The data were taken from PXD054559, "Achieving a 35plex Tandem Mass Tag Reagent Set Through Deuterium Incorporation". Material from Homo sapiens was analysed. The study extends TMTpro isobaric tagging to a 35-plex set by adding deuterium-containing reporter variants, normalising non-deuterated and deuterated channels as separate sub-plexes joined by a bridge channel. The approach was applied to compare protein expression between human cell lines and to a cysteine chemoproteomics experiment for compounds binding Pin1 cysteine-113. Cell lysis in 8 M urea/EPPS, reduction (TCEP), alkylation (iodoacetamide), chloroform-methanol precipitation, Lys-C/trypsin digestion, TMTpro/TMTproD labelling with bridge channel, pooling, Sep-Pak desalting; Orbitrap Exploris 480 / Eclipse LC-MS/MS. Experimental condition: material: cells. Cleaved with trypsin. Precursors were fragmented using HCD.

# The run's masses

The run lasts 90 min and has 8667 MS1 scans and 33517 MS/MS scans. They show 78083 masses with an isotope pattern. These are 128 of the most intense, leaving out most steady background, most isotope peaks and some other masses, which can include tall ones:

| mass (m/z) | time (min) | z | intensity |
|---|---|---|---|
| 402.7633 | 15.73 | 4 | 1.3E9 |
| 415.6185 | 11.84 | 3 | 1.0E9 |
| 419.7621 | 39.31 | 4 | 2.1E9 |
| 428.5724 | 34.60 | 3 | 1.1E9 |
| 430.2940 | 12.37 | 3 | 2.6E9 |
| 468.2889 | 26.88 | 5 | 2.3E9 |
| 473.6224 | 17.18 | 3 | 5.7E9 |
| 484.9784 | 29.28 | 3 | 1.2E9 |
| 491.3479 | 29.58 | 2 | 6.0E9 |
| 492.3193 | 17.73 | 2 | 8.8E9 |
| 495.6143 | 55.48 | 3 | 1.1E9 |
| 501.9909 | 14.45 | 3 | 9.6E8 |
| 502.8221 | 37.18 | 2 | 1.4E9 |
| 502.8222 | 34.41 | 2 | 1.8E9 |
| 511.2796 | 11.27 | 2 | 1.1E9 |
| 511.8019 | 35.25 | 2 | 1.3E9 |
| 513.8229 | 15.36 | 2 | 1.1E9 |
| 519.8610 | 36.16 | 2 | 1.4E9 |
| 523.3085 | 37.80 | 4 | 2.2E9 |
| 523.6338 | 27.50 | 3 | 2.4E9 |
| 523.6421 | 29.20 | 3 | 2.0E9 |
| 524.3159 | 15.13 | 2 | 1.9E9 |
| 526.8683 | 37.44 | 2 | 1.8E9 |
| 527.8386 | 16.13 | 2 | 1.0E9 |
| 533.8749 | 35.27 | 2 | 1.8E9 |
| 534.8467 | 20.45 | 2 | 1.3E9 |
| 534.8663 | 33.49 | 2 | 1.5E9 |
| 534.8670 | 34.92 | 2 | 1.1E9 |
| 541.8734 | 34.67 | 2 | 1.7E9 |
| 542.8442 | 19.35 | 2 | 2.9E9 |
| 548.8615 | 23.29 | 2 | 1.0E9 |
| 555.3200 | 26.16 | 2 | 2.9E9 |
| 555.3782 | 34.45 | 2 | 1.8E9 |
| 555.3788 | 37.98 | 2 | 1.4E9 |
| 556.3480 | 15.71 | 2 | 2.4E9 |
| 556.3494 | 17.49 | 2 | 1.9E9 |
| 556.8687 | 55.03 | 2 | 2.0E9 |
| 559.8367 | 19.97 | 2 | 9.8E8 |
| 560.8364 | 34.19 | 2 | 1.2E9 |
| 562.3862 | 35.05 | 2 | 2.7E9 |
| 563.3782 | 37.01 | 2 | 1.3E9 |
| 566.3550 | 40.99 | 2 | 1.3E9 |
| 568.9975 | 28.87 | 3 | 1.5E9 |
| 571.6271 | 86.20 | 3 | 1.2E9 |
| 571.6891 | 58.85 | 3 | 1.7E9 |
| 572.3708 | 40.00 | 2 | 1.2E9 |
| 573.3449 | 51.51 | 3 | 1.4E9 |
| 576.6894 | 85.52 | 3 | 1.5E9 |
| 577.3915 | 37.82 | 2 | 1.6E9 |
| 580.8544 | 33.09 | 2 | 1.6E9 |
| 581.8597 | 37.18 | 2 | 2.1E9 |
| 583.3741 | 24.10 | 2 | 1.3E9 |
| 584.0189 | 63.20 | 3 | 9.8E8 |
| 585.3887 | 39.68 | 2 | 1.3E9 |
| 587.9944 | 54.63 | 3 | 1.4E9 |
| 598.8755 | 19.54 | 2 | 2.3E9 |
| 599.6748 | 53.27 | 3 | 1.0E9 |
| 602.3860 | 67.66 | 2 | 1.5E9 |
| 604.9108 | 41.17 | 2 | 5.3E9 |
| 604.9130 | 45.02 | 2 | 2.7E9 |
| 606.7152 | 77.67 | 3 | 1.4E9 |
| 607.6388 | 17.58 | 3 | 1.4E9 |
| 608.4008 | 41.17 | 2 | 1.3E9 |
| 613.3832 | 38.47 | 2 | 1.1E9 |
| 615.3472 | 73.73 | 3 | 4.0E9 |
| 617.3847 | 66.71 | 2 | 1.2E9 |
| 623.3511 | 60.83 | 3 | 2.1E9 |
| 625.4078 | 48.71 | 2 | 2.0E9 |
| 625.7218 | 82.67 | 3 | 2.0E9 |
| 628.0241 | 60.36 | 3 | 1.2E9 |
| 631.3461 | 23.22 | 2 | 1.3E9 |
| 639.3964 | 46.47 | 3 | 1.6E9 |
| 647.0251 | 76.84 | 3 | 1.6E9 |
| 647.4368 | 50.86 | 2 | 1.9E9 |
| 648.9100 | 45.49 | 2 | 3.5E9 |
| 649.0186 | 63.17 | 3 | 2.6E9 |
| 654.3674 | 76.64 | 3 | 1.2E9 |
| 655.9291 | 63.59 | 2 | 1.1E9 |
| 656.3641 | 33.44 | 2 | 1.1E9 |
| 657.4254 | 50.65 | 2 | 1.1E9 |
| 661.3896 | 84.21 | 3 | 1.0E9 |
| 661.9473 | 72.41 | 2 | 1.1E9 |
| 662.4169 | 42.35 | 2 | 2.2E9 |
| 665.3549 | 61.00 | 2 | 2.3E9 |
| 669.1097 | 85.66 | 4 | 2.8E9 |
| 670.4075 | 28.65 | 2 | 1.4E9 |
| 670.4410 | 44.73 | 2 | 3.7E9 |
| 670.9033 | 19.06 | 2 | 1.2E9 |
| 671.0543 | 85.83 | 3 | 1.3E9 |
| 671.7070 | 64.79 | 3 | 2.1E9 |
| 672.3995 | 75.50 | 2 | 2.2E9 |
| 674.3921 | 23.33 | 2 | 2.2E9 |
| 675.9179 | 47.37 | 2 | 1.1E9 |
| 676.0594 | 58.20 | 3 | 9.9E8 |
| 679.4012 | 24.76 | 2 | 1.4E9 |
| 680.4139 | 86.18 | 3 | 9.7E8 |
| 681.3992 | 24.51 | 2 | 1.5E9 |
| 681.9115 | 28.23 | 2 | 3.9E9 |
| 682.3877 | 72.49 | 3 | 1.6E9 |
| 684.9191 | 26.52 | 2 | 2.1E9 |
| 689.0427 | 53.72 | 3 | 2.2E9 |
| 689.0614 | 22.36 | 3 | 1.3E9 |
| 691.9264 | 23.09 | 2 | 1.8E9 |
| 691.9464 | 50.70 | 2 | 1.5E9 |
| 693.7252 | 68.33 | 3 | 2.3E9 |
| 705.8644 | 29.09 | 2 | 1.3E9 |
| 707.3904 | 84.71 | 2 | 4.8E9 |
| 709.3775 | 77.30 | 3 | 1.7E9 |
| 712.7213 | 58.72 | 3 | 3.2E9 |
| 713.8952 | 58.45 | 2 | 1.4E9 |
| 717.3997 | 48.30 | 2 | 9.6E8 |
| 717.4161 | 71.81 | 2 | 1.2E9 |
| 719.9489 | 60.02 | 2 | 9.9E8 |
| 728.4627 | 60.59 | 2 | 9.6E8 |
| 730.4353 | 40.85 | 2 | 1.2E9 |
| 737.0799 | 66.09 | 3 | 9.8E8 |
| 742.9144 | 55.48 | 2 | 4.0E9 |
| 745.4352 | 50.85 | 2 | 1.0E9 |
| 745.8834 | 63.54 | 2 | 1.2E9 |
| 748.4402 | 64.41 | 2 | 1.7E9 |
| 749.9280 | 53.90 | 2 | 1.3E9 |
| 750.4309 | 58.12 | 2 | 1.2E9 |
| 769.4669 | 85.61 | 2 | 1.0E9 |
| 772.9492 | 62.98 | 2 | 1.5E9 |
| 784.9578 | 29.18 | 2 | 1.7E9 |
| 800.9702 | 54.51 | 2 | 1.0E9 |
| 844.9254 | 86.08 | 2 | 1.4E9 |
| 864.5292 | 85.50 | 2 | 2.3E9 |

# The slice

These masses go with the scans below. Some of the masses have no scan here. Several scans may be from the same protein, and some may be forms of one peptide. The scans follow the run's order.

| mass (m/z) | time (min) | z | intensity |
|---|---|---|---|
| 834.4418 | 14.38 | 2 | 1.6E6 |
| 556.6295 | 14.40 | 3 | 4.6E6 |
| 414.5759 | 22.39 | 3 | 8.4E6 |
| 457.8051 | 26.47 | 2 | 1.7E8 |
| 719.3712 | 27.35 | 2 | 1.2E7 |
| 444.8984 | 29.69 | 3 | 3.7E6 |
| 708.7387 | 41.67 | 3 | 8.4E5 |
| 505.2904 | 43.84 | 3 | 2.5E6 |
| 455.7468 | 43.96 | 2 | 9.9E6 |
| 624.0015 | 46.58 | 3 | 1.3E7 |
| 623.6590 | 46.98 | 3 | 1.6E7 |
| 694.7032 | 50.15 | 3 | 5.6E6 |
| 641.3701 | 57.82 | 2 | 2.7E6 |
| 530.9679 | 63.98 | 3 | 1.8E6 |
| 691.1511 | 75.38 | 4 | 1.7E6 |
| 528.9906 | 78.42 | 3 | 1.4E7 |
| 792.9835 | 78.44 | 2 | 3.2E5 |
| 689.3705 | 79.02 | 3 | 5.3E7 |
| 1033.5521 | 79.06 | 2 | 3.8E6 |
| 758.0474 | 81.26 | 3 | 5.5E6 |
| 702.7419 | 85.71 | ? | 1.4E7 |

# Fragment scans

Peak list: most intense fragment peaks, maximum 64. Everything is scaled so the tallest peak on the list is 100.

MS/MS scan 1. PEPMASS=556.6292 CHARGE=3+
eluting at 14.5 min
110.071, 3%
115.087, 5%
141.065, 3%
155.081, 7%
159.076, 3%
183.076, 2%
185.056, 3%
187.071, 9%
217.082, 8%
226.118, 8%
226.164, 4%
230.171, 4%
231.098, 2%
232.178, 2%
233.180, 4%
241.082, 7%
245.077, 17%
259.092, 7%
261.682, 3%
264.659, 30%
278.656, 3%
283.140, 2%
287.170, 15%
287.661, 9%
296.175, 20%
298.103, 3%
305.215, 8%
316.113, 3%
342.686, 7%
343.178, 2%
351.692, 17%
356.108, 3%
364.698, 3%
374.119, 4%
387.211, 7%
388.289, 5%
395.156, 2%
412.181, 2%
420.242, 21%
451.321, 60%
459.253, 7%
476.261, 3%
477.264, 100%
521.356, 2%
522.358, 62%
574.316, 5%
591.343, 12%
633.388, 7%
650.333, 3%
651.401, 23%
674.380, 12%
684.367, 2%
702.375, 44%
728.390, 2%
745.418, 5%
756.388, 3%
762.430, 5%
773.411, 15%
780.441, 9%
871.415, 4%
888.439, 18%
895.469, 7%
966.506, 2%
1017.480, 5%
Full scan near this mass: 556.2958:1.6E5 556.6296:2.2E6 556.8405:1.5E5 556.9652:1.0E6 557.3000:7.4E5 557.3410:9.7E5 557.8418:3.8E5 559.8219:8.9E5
Best hit: [+304.2071]-DGPQADEEAK[+304.2071], probability 0.99
Labelled peaks: {"155.08": "int GP", "159.08": "int AD-CO", "187.07": "int AD", "217.08": "int DE-CO", "226.12": "int PQ", "226.16": "y(1) 2+", "231.10": "int EE-CO", "241.08": "int EE-H2O", "245.08": "int DE", "259.09": "int EE", "261.68": "y(2) 2+", "283.14": "int GPQ", "298.10": "int ADE-H2O", "305.22": "cleaved tag", "316.11": "int ADE", "356.11": "int DEE-H2O", "374.12": "int DEE", "412.18": "int PQAD", "420.24": "b(1)", "451.32": "y(1)", "459.25": "b(2)-H2O", "477.26": "b(2)", "522.36": "y(2)", "574.32": "b(3)", "633.39": "y(3)-H2O", "651.40": "y(3)", "674.38": "a(4)", "684.37": "b(4)-H2O", "702.38": "b(4)", "745.42": "a(5)", "756.39": "b(5)-NH3", "762.43": "y(4)-H2O", "773.41": "b(5)", "780.44": "y(4)", "871.42": "b(6)-NH3", "888.44": "b(6)", "895.47": "y(5)", "966.51": "y(6)", "1017.48": "b(7)"}

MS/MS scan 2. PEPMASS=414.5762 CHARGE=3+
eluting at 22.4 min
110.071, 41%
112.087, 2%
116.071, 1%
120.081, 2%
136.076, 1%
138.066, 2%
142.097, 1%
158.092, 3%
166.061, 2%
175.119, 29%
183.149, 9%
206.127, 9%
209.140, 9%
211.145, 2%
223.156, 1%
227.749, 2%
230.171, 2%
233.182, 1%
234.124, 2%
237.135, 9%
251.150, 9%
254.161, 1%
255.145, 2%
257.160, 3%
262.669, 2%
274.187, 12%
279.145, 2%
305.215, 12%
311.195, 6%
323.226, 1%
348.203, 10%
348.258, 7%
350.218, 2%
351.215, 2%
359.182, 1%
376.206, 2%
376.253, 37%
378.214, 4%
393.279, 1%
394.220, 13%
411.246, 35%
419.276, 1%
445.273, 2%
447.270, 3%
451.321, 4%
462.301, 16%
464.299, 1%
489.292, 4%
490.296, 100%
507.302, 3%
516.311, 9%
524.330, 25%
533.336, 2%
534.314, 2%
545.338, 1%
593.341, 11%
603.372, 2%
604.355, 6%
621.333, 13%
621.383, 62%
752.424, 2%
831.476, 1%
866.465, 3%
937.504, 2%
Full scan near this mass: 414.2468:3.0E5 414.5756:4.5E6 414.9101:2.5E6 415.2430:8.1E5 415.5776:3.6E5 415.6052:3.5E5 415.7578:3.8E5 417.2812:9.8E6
Best hit: [+304.2071]-ANMPLHVR, probability 0.99
Labelled peaks: {"110.07": "Imm-H", "112.09": "Imm-R-NH3", "158.09": "y(1)-NH3", "175.12": "y(1)", "183.15": "int PL-CO", "206.13": "y(3) 2+", "209.14": "int HV-CO", "211.15": "int PL", "223.16": "int LH-CO", "237.14": "int HV", "251.15": "int LH", "257.16": "y(2)-NH3", "262.67": "y(4) 2+", "274.19": "y(2)", "305.22": "cleaved tag", "311.20": "y(5) 2+", "348.20": "int PLH", "348.26": "a(1)", "350.22": "int LHV", "376.25": "b(1)", "394.22": "y(3)-NH3", "411.25": "y(3)", "447.27": "int PLHV", "462.30": "a(2)", "490.30": "b(2)", "507.30": "y(4)-NH3", "524.33": "y(4)", "593.34": "a(3)", "604.36": "y(5)-NH3", "621.33": "b(3)", "621.38": "y(5)", "752.42": "y(6)", "831.48": "b(5)", "866.47": "y(7)"}

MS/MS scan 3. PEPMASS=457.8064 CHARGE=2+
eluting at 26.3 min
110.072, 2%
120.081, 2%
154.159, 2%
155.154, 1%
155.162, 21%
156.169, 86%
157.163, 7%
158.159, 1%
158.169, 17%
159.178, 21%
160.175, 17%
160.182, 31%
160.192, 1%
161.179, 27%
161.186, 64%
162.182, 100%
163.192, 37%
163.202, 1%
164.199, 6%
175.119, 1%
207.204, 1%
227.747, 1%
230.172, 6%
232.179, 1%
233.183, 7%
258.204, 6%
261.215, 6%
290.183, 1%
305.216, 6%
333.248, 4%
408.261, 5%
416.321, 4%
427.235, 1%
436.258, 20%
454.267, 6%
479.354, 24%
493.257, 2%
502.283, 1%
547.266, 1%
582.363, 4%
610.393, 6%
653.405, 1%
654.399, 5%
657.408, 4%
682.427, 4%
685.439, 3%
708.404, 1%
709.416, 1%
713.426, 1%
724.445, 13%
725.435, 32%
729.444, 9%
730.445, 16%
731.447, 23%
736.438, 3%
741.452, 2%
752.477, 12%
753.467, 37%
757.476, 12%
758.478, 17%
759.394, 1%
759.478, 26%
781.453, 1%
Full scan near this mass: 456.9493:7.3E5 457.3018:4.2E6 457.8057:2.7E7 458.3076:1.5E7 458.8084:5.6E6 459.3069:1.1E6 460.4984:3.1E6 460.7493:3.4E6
Best hit: not identified

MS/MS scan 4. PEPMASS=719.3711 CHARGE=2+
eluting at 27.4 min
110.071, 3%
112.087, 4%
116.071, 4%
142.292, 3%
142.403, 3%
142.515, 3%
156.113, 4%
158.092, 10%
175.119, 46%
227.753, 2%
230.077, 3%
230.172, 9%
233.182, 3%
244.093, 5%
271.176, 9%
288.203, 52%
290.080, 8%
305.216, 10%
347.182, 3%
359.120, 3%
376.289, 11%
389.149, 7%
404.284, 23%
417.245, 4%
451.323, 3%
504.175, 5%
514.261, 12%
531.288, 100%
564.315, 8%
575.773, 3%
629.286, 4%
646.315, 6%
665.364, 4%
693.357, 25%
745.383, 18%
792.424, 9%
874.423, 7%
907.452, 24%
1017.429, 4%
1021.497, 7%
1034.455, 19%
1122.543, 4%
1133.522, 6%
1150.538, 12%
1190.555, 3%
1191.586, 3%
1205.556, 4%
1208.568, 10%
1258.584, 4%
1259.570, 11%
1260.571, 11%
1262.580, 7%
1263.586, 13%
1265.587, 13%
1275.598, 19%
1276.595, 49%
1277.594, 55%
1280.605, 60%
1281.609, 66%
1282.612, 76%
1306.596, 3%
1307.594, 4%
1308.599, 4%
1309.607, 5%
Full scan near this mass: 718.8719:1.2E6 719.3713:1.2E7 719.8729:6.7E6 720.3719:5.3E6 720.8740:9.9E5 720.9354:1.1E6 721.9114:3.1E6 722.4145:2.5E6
Best hit: [+304.2071]-VC[+57.0215]EVDNELR, probability 0.99
Labelled peaks: {"112.09": "Imm-R-NH3", "158.09": "y(1)-NH3", "175.12": "y(1)", "230.08": "int DN", "244.09": "int NE", "271.18": "y(2)-NH3", "288.20": "y(2)", "290.08": "int C[+57.0215]E", "305.22": "cleaved tag", "359.12": "int DNE", "376.29": "a(1)", "389.15": "int C[+57.0215]EV", "404.28": "b(1)", "417.25": "y(3)", "504.18": "int C[+57.0215]EVD", "514.26": "y(4)-NH3", "531.29": "y(4)", "564.32": "b(2)", "629.29": "y(5)-NH3", "646.32": "y(5)", "665.36": "a(3)", "693.36": "b(3)", "745.38": "y(6)", "792.42": "b(4)", "874.42": "y(7)", "907.45": "b(5)", "1017.43": "y(8)-NH3", "1021.50": "b(6)", "1034.46": "y(8)", "1122.54": "a(7)", "1150.54": "b(7)"}

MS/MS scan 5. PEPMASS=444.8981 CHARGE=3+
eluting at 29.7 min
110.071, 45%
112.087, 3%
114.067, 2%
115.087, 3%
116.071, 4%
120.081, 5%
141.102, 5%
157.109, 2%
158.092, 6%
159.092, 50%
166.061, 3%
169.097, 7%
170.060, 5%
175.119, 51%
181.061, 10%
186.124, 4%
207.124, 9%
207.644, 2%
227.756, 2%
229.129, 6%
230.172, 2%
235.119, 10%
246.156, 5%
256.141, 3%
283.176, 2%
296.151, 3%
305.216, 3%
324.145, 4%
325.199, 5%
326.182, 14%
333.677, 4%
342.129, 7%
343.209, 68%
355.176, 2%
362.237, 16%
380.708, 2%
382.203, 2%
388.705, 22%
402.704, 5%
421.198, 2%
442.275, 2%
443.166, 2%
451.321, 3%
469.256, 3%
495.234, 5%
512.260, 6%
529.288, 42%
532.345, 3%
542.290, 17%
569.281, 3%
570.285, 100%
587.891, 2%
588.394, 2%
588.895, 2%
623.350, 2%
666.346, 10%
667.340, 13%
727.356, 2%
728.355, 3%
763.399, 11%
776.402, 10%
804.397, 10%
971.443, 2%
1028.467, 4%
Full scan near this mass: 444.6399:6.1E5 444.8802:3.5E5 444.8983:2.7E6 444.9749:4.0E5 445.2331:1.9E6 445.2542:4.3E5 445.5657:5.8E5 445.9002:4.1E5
Best hit: no reliable match

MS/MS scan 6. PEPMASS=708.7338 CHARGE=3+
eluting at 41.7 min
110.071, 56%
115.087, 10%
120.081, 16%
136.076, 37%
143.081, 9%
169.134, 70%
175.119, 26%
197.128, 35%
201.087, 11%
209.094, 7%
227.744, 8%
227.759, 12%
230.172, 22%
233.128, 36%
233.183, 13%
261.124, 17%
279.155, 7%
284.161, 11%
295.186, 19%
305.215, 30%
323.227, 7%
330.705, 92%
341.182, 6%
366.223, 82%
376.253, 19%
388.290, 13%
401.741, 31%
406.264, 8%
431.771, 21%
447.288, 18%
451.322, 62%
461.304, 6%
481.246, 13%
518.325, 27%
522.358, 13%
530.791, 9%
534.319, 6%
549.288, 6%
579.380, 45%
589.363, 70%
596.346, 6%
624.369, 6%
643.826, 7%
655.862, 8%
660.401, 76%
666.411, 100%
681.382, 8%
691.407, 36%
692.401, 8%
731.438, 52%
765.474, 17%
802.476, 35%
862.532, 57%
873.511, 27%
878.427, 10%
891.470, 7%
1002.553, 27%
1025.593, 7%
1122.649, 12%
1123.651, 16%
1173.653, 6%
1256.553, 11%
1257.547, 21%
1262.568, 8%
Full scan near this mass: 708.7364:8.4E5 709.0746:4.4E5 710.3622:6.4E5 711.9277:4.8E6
Best hit: [+304.2071]-AAAAAAAAEPYPVSGAK[+304.2071], probability 0.99
Labelled peaks: {"115.09": "int AA-CO", "136.08": "Imm-Y", "143.08": "int AA", "169.13": "int PV-CO", "197.13": "int PV", "201.09": "int AE", "233.13": "int PY-CO", "261.12": "int PY", "284.16": "int PVS", "305.22": "cleaved tag", "341.18": "int PVSG", "376.25": "b(1)", "431.77": "y(6) 2+", "447.29": "b(2)", "451.32": "y(1)", "518.33": "b(3)", "522.36": "y(2)", "579.38": "y(3)", "589.36": "b(4)", "660.40": "b(5)", "666.41": "y(4)", "731.44": "b(6)", "765.47": "y(5)", "802.48": "b(7)", "862.53": "y(6)", "873.51": "b(8)", "1002.55": "b(9)", "1025.59": "y(7)", "1122.65": "y(8)", "1123.65": "y(8) isotope"}

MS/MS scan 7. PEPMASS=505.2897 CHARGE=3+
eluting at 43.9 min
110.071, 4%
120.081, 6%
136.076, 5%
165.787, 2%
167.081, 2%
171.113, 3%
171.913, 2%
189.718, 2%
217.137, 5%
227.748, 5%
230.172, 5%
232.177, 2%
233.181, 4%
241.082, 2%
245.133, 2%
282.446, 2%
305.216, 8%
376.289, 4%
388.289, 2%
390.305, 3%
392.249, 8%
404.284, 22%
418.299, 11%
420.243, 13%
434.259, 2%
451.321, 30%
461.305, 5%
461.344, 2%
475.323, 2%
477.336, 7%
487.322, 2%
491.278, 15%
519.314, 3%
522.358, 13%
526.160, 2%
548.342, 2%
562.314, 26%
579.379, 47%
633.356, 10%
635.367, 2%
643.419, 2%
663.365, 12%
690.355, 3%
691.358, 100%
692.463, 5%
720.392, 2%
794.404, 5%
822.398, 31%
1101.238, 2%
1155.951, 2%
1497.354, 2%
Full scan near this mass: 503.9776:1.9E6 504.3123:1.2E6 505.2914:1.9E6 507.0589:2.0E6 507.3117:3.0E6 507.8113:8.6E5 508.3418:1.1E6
Best hit: [+304.2071]-DAAEMLGAK[+304.2071], probability 0.99
Labelled peaks: {"171.11": "int LG", "217.14": "int ML-CO", "245.13": "int ML", "305.22": "cleaved tag", "392.25": "a(1)", "420.24": "b(1)", "451.32": "y(1)", "491.28": "b(2)", "522.36": "y(2)", "562.31": "b(3)", "579.38": "y(3)", "663.37": "a(4)", "691.36": "b(4)", "692.46": "y(4)", "794.40": "a(5)", "822.40": "b(5)"}

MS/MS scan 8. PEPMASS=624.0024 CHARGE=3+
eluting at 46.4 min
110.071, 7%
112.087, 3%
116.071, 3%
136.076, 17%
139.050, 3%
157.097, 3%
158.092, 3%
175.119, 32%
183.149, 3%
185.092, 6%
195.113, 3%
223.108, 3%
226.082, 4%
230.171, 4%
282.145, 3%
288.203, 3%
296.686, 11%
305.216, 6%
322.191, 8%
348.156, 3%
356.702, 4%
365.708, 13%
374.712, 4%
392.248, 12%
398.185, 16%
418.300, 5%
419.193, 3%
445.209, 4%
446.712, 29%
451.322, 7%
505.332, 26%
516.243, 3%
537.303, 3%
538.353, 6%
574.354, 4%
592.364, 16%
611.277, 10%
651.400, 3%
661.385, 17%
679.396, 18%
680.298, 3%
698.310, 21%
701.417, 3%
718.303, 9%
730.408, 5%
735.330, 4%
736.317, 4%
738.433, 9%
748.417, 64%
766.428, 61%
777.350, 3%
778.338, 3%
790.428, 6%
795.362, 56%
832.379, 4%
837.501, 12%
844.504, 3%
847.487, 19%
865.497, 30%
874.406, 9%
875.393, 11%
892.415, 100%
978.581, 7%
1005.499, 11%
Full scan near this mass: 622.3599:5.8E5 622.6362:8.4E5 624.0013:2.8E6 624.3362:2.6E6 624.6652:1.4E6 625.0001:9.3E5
Best hit: [+304.2071]-SLSSSVLPPSYASDR, probability 0.99
Labelled peaks: {"112.09": "Imm-R-NH3", "136.08": "Imm-Y", "157.10": "int PS-CO", "158.09": "y(1)-NH3", "175.12": "y(1)", "185.09": "int PS", "195.11": "int PP", "282.15": "int PPS", "305.22": "cleaved tag", "348.16": "int PSY", "392.25": "b(1)", "398.19": "y(7) 2+", "419.19": "int PSYA", "445.21": "int PPSY", "446.71": "y(8) 2+", "505.33": "b(2)", "516.24": "int PPSYA", "574.35": "b(3)-H2O", "592.36": "b(3)", "611.28": "y(5)", "651.40": "a(4)", "661.39": "b(4)-H2O", "679.40": "b(4)", "680.30": "y(6)-H2O", "698.31": "y(6)", "738.43": "a(5)", "748.42": "b(5)-H2O", "766.43": "b(5)", "777.35": "y(7)-H2O", "778.34": "y(7)-NH3", "795.36": "y(7)", "837.50": "a(6)", "847.49": "b(6)-H2O", "865.50": "b(6)", "874.41": "y(8)-H2O", "875.39": "y(8)-NH3", "892.42": "y(8)", "978.58": "b(7)", "1005.50": "y(9)"}

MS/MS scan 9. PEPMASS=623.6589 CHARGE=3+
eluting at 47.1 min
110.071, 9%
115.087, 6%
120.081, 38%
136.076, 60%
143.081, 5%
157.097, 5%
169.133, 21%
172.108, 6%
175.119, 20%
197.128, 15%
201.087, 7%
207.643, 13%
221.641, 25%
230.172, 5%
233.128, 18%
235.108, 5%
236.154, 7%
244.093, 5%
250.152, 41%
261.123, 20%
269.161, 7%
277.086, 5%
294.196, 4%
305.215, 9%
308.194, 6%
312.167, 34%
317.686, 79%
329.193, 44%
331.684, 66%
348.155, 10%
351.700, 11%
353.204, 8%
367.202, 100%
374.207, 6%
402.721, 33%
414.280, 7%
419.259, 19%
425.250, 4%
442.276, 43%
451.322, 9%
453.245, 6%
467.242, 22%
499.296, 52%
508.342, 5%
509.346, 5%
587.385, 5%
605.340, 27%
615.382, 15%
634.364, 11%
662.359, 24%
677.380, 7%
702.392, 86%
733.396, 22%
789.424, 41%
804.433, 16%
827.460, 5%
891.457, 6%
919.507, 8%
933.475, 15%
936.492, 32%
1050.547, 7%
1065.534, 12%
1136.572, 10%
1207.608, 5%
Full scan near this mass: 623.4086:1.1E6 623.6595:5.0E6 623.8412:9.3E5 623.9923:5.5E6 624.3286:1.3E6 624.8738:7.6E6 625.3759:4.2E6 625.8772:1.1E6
Best hit: [+304.2071]-HGYAAEFSPYLPGR, probability 0.99
Labelled peaks: {"110.07": "Imm-H", "115.09": "int AA-CO", "120.08": "Imm-F", "136.08": "Imm-Y", "143.08": "int AA", "175.12": "y(1)", "201.09": "int AE", "221.64": "b(1) 2+", "233.13": "int PY-CO", "235.11": "int YA", "250.15": "b(2) 2+", "261.12": "int PY", "305.22": "cleaved tag", "312.17": "y(3)-NH3", "329.19": "y(3)", "331.68": "b(3) 2+", "348.16": "int AEF", "351.70": "y(6) 2+", "367.20": "b(4) 2+", "374.21": "int PYL", "402.72": "b(5) 2+", "414.28": "a(1)", "425.25": "y(4)-NH3", "442.28": "b(1)", "467.24": "b(6) 2+", "499.30": "b(2)", "605.34": "y(5)", "634.36": "a(3)", "662.36": "b(3)", "702.39": "y(6)", "733.40": "b(4)", "789.42": "y(7)", "804.43": "b(5)", "933.48": "b(6)", "936.49": "y(8)", "1065.53": "y(9)", "1136.57": "y(10)", "1207.61": "y(11)"}

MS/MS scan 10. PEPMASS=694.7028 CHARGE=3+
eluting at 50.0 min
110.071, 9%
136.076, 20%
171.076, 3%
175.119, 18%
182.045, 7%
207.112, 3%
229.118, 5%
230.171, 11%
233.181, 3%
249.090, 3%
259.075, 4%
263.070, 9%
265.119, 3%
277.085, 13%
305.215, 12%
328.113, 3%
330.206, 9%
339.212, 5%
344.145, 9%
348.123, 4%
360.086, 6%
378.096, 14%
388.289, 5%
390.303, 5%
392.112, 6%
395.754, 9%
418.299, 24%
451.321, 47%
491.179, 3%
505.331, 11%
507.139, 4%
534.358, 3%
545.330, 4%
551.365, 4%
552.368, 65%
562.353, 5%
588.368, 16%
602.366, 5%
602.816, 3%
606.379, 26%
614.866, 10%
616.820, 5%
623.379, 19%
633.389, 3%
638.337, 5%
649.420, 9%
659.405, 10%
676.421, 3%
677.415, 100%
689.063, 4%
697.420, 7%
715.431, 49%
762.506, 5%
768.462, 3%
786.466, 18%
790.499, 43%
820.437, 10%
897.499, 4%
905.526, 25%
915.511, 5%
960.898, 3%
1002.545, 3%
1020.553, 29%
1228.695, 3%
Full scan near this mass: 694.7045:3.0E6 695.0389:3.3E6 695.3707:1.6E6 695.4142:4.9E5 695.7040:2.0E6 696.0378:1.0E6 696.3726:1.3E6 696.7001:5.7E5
Best hit: [+304.2071]-ISTAIDDM[+15.9949]EAYTK[+304.2071], probability 0.99
Labelled peaks: {"136.08": "Imm-Y", "229.12": "int ID", "249.09": "int M[+15.9949]E-CO", "259.08": "int M[+15.9949]E-H2O", "263.07": "int DM[+15.9949]", "265.12": "int YT", "277.09": "int M[+15.9949]E", "305.22": "cleaved tag", "344.15": "int IDD", "348.12": "int M[+15.9949]EA", "378.10": "int DDM[+15.9949]", "390.30": "a(1)", "392.11": "int DM[+15.9949]E", "418.30": "b(1)", "451.32": "y(1)", "491.18": "int IDDM[+15.9949]", "505.33": "b(2)", "507.14": "int DDM[+15.9949]E", "534.36": "y(2)-H2O", "552.37": "y(2)", "588.37": "b(3)-H2O", "606.38": "b(3)", "649.42": "a(4)", "659.41": "b(4)-H2O", "677.42": "b(4)", "697.42": "y(3)-H2O", "715.43": "y(3)", "762.51": "a(5)", "768.46": "y(4)-H2O", "786.47": "y(4)", "790.50": "b(5)", "897.50": "y(5)-H2O", "905.53": "b(6)", "915.51": "y(5)", "1002.55": "b(7)-H2O", "1020.55": "b(7)"}

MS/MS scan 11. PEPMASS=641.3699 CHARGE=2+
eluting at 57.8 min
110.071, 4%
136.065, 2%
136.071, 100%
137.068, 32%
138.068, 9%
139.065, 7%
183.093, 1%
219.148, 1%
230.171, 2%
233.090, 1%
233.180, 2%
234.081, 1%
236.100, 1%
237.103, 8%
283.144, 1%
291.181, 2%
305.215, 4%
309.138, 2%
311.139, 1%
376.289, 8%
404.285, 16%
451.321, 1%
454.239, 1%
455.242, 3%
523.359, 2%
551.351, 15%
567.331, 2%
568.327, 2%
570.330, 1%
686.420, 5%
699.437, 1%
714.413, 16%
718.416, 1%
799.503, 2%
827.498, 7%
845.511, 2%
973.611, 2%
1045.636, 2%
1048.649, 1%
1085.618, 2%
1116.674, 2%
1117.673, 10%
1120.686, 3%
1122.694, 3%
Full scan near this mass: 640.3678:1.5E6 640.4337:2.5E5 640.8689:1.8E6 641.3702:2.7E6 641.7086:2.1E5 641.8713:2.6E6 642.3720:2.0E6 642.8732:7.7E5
Best hit: no confident match

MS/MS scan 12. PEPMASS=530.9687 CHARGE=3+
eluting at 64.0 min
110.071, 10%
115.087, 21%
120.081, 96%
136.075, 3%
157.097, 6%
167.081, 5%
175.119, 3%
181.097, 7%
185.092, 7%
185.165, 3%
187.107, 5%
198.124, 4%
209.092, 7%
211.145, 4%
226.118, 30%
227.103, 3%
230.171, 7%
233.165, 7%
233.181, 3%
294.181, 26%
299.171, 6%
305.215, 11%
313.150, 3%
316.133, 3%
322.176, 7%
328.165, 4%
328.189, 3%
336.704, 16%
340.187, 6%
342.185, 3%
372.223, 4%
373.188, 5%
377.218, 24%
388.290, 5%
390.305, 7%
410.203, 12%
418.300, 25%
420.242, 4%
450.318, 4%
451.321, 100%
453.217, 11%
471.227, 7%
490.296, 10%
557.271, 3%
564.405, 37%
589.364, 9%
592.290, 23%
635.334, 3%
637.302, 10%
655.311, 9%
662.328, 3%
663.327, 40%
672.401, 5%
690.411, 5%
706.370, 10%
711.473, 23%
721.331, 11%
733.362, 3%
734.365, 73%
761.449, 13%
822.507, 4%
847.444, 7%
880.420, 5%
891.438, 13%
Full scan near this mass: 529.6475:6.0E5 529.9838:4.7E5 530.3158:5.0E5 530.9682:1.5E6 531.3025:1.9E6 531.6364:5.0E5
Best hit: EPLMPSPQFIK[+304.2071], probability 0.99
Labelled peaks: {"120.08": "Imm-F", "157.10": "int PS-CO", "167.08": "int PS-H2O", "185.09": "int PS", "198.12": "int PQ-CO", "209.09": "b(2)-H2O", "211.15": "int PL", "226.12": "int PQ", "227.10": "b(2)", "305.22": "cleaved tag", "313.15": "int SPQ", "316.13": "int MPS", "322.18": "b(3)-H2O", "340.19": "b(3)", "342.19": "int PLM", "373.19": "int PQF", "410.20": "int PSPQ", "451.32": "y(1)", "453.22": "b(4)-H2O", "471.23": "b(4)", "557.27": "int PSPQF", "564.41": "y(2)", "637.30": "b(6)-H2O", "655.31": "b(6)", "711.47": "y(3)", "822.51": "y(4)-NH3", "880.42": "b(8)"}

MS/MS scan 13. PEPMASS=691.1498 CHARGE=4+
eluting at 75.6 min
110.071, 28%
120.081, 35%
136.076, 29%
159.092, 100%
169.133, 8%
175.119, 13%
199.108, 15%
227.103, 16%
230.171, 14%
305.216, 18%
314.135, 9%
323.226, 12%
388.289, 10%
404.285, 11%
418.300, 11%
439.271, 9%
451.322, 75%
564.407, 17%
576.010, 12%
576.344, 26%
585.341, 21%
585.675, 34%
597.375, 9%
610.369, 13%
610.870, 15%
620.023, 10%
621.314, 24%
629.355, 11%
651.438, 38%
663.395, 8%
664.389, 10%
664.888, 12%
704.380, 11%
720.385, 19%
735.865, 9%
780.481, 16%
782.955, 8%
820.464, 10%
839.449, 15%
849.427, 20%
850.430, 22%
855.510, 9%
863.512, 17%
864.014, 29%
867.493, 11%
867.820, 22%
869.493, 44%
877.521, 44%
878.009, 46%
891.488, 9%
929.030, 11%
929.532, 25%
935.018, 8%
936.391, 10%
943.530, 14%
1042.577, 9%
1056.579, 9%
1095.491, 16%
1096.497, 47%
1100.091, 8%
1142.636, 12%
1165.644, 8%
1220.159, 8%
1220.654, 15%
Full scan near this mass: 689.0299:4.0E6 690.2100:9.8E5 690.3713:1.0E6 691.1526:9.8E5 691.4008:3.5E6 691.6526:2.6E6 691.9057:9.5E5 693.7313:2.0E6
Best hit: [+304.2071]-VYFRLPRPPPPEMPESLK[+304.2071], probability 0.90
Labelled peaks: {"120.08": "Imm-F", "136.08": "Imm-Y", "305.22": "cleaved tag", "314.14": "int PES", "404.29": "b(1)", "439.27": "y(5) 2+", "451.32": "y(1)", "564.41": "y(2)", "585.34": "b(12) 3+", "585.68": "b(12) 3+ isotope", "610.37": "b(7)-NH3 2+", "610.87": "b(7)-NH3 2+ isotope", "651.44": "y(3)", "704.38": "b(15) 3+", "780.48": "y(4)"}

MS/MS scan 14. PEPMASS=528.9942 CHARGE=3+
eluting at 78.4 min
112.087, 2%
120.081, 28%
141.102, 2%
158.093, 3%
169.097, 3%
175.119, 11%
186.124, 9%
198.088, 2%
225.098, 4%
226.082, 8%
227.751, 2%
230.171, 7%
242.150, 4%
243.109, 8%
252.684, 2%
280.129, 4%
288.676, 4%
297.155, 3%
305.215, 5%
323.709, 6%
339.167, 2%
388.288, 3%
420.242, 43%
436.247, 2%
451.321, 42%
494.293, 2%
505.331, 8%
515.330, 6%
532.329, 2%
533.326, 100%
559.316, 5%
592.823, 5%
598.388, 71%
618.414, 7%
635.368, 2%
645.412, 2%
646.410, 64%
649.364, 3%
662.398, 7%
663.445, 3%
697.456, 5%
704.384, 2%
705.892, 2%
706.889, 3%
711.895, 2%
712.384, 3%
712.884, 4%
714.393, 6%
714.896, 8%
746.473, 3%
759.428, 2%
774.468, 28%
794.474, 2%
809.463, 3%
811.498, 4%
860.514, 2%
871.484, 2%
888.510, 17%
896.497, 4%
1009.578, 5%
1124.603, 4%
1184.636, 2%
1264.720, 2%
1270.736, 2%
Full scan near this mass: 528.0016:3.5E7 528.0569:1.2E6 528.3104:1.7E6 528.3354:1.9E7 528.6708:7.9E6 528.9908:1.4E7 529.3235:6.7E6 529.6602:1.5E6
Best hit: [+304.2071]-DILQNVFK[+304.2071], probability 0.99
Labelled peaks: {"120.08": "Imm-F", "242.15": "int LQ", "243.11": "int QN", "305.22": "cleaved tag", "420.24": "b(1)", "451.32": "y(1)", "505.33": "a(2)", "533.33": "b(2)", "598.39": "y(2)", "618.41": "a(3)", "646.41": "b(3)", "697.46": "y(3)", "746.47": "a(4)", "774.47": "b(4)", "794.47": "y(4)-NH3", "811.50": "y(4)", "860.51": "a(5)", "871.48": "b(5)-NH3", "888.51": "b(5)"}

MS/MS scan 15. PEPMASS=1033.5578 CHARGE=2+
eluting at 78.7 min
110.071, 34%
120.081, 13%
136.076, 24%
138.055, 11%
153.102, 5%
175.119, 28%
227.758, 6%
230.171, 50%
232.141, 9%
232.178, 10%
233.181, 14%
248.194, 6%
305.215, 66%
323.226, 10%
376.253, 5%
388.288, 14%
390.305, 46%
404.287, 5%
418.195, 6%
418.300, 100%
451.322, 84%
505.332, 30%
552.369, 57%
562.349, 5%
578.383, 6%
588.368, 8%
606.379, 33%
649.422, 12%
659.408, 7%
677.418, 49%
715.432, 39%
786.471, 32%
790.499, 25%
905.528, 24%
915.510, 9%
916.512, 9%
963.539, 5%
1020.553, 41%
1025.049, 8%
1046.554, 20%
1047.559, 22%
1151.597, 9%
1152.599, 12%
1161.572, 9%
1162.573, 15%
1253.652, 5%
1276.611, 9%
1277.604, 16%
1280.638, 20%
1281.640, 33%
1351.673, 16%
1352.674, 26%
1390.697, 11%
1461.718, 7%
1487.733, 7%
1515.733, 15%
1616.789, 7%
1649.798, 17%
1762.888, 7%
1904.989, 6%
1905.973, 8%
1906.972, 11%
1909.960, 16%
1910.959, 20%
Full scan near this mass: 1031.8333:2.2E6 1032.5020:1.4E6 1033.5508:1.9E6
Compared with scan 10, this peptide measures about 15.99 Da lighter. Shared peaks include scan 10's b(5), b(6), b(7), y(1), y(2), y(3), y(4) and y(5).
Best hit: [+304.2071]-ISTAIDDMEAYTK[+304.2071], probability 0.99
Labelled peaks: {"136.08": "Imm-Y", "305.22": "cleaved tag", "390.31": "a(1)", "418.30": "b(1)", "451.32": "y(1)", "505.33": "b(2)", "552.37": "y(2)", "578.38": "a(3)", "588.37": "b(3)-H2O", "606.38": "b(3)", "649.42": "a(4)", "659.41": "b(4)-H2O", "677.42": "b(4)", "715.43": "y(3)", "786.47": "y(4)", "790.50": "b(5)", "905.53": "b(6)", "915.51": "y(5)", "916.51": "y(5) isotope", "1020.55": "b(7)", "1025.05": "prec-NH3 2+", "1046.55": "y(6)", "1047.56": "y(6) isotope", "1151.60": "b(8)", "1161.57": "y(7)", "1276.61": "y(8)", "1280.64": "b(9)", "1351.67": "b(10)"}

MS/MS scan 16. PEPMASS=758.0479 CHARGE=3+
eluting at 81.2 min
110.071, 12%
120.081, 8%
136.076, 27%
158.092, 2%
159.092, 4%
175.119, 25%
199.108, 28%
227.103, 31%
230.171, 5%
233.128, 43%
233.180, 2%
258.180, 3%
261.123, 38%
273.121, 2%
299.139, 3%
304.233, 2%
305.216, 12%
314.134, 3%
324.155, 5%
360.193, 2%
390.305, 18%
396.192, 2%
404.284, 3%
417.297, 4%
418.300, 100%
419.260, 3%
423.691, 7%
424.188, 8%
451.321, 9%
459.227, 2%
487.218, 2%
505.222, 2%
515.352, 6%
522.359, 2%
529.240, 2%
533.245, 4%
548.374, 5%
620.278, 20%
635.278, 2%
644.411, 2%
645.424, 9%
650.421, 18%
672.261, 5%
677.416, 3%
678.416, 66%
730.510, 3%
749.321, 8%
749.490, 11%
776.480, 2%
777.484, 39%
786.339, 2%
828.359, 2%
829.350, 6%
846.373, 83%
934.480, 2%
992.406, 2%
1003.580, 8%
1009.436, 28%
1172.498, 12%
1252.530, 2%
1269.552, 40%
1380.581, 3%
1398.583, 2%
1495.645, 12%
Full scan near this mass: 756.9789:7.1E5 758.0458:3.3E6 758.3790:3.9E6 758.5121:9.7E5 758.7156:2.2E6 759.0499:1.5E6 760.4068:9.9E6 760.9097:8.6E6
Best hit: [+304.2071]-LPYVPEPYYPESGWDR, probability 0.99
Labelled peaks: {"136.08": "Imm-Y", "158.09": "y(1)-NH3", "159.09": "Imm-W", "175.12": "y(1)", "199.11": "int PE-CO", "227.10": "int PE", "233.13": "int PY-CO", "261.12": "int PY", "273.12": "y(2)-NH3", "305.22": "cleaved tag", "314.13": "int PES", "324.16": "int PEP", "360.19": "int PYV", "390.31": "a(1)", "418.30": "b(1)", "423.69": "y(7) 2+", "424.19": "int PYY", "487.22": "int PEPY", "505.22": "y(8) 2+", "515.35": "b(2)", "533.25": "y(4)", "620.28": "y(5)", "635.28": "y(10) 2+", "650.42": "a(3)", "672.26": "int PESGWD", "678.42": "b(3)", "749.32": "y(6)", "749.49": "a(4)", "777.48": "b(4)", "828.36": "y(7)-H2O", "829.35": "y(7)-NH3", "846.37": "y(7)", "992.41": "y(8)-NH3", "1003.58": "b(6)", "1009.44": "y(8)", "1172.50": "y(9)", "1252.53": "y(10)-NH3", "1269.55": "y(10)", "1380.58": "y(11)-H2O", "1398.58": "y(11)", "1495.65": "y(12)"}

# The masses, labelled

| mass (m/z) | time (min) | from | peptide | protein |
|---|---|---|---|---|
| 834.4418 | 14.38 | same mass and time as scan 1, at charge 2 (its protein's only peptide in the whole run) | [+304.2071]-DGPQADEEAK[+304.2071] | AP1G2 (rests on one peptide) |
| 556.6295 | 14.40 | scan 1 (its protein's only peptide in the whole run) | [+304.2071]-DGPQADEEAK[+304.2071] | AP1G2 (rests on one peptide) |
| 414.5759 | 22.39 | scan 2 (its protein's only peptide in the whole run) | [+304.2071]-ANMPLHVR | PARD3 (rests on one peptide) |
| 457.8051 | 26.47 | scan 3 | unassigned | - |
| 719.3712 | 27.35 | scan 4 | [+304.2071]-VC[+57.0215]EVDNELR | SAMHD1 |
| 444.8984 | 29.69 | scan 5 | unassigned | - |
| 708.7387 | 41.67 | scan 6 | [+304.2071]-AAAAAAAAEPYPVSGAK[+304.2071] | ALKBH5 |
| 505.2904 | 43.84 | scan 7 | [+304.2071]-DAAEMLGAK[+304.2071] | KIF3B |
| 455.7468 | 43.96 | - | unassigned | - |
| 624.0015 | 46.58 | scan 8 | [+304.2071]-SLSSSVLPPSYASDR | ALKBH5 |
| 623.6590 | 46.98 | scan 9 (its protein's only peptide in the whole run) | [+304.2071]-HGYAAEFSPYLPGR | PEX7 (rests on one peptide) |
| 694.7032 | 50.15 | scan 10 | [+304.2071]-ISTAIDDM[+15.9949]EAYTK[+304.2071] | SAMHD1 |
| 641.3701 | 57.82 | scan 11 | unassigned | - |
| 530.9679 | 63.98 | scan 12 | EPLMPSPQFIK[+304.2071] | TOMM70 |
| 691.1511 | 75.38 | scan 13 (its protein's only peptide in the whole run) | [+304.2071]-VYFRLPRPPPPEMPESLK[+304.2071] | SLC25A3 (rests on one peptide) |
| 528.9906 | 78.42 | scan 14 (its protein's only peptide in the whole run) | [+304.2071]-DILQNVFK[+304.2071] | RECQL (rests on one peptide) |
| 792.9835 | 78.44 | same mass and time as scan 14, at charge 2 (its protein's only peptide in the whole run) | [+304.2071]-DILQNVFK[+304.2071] | RECQL (rests on one peptide) |
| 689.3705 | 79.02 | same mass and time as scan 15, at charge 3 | [+304.2071]-ISTAIDDMEAYTK[+304.2071] | SAMHD1 |
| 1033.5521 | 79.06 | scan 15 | [+304.2071]-ISTAIDDMEAYTK[+304.2071] | SAMHD1 |
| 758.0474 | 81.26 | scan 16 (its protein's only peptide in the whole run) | [+304.2071]-LPYVPEPYYPESGWDR | TIMMDC1 (rests on one peptide) |
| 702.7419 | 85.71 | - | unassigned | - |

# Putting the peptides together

- Scans 4, 10 and 15: 2 peptides of Deoxynucleoside triphosphate triphosphohydrolase SAMHD1 (SAMHD1, Q9Y3Z3). These scans cover residues 340-348 and 409-421 of its 626 residues.
- Scans 6 and 8: 2 peptides of RNA demethylase ALKBH5 (ALKBH5, Q6P6C2). These scans cover residues 41-57 and 296-310 of its 394 residues.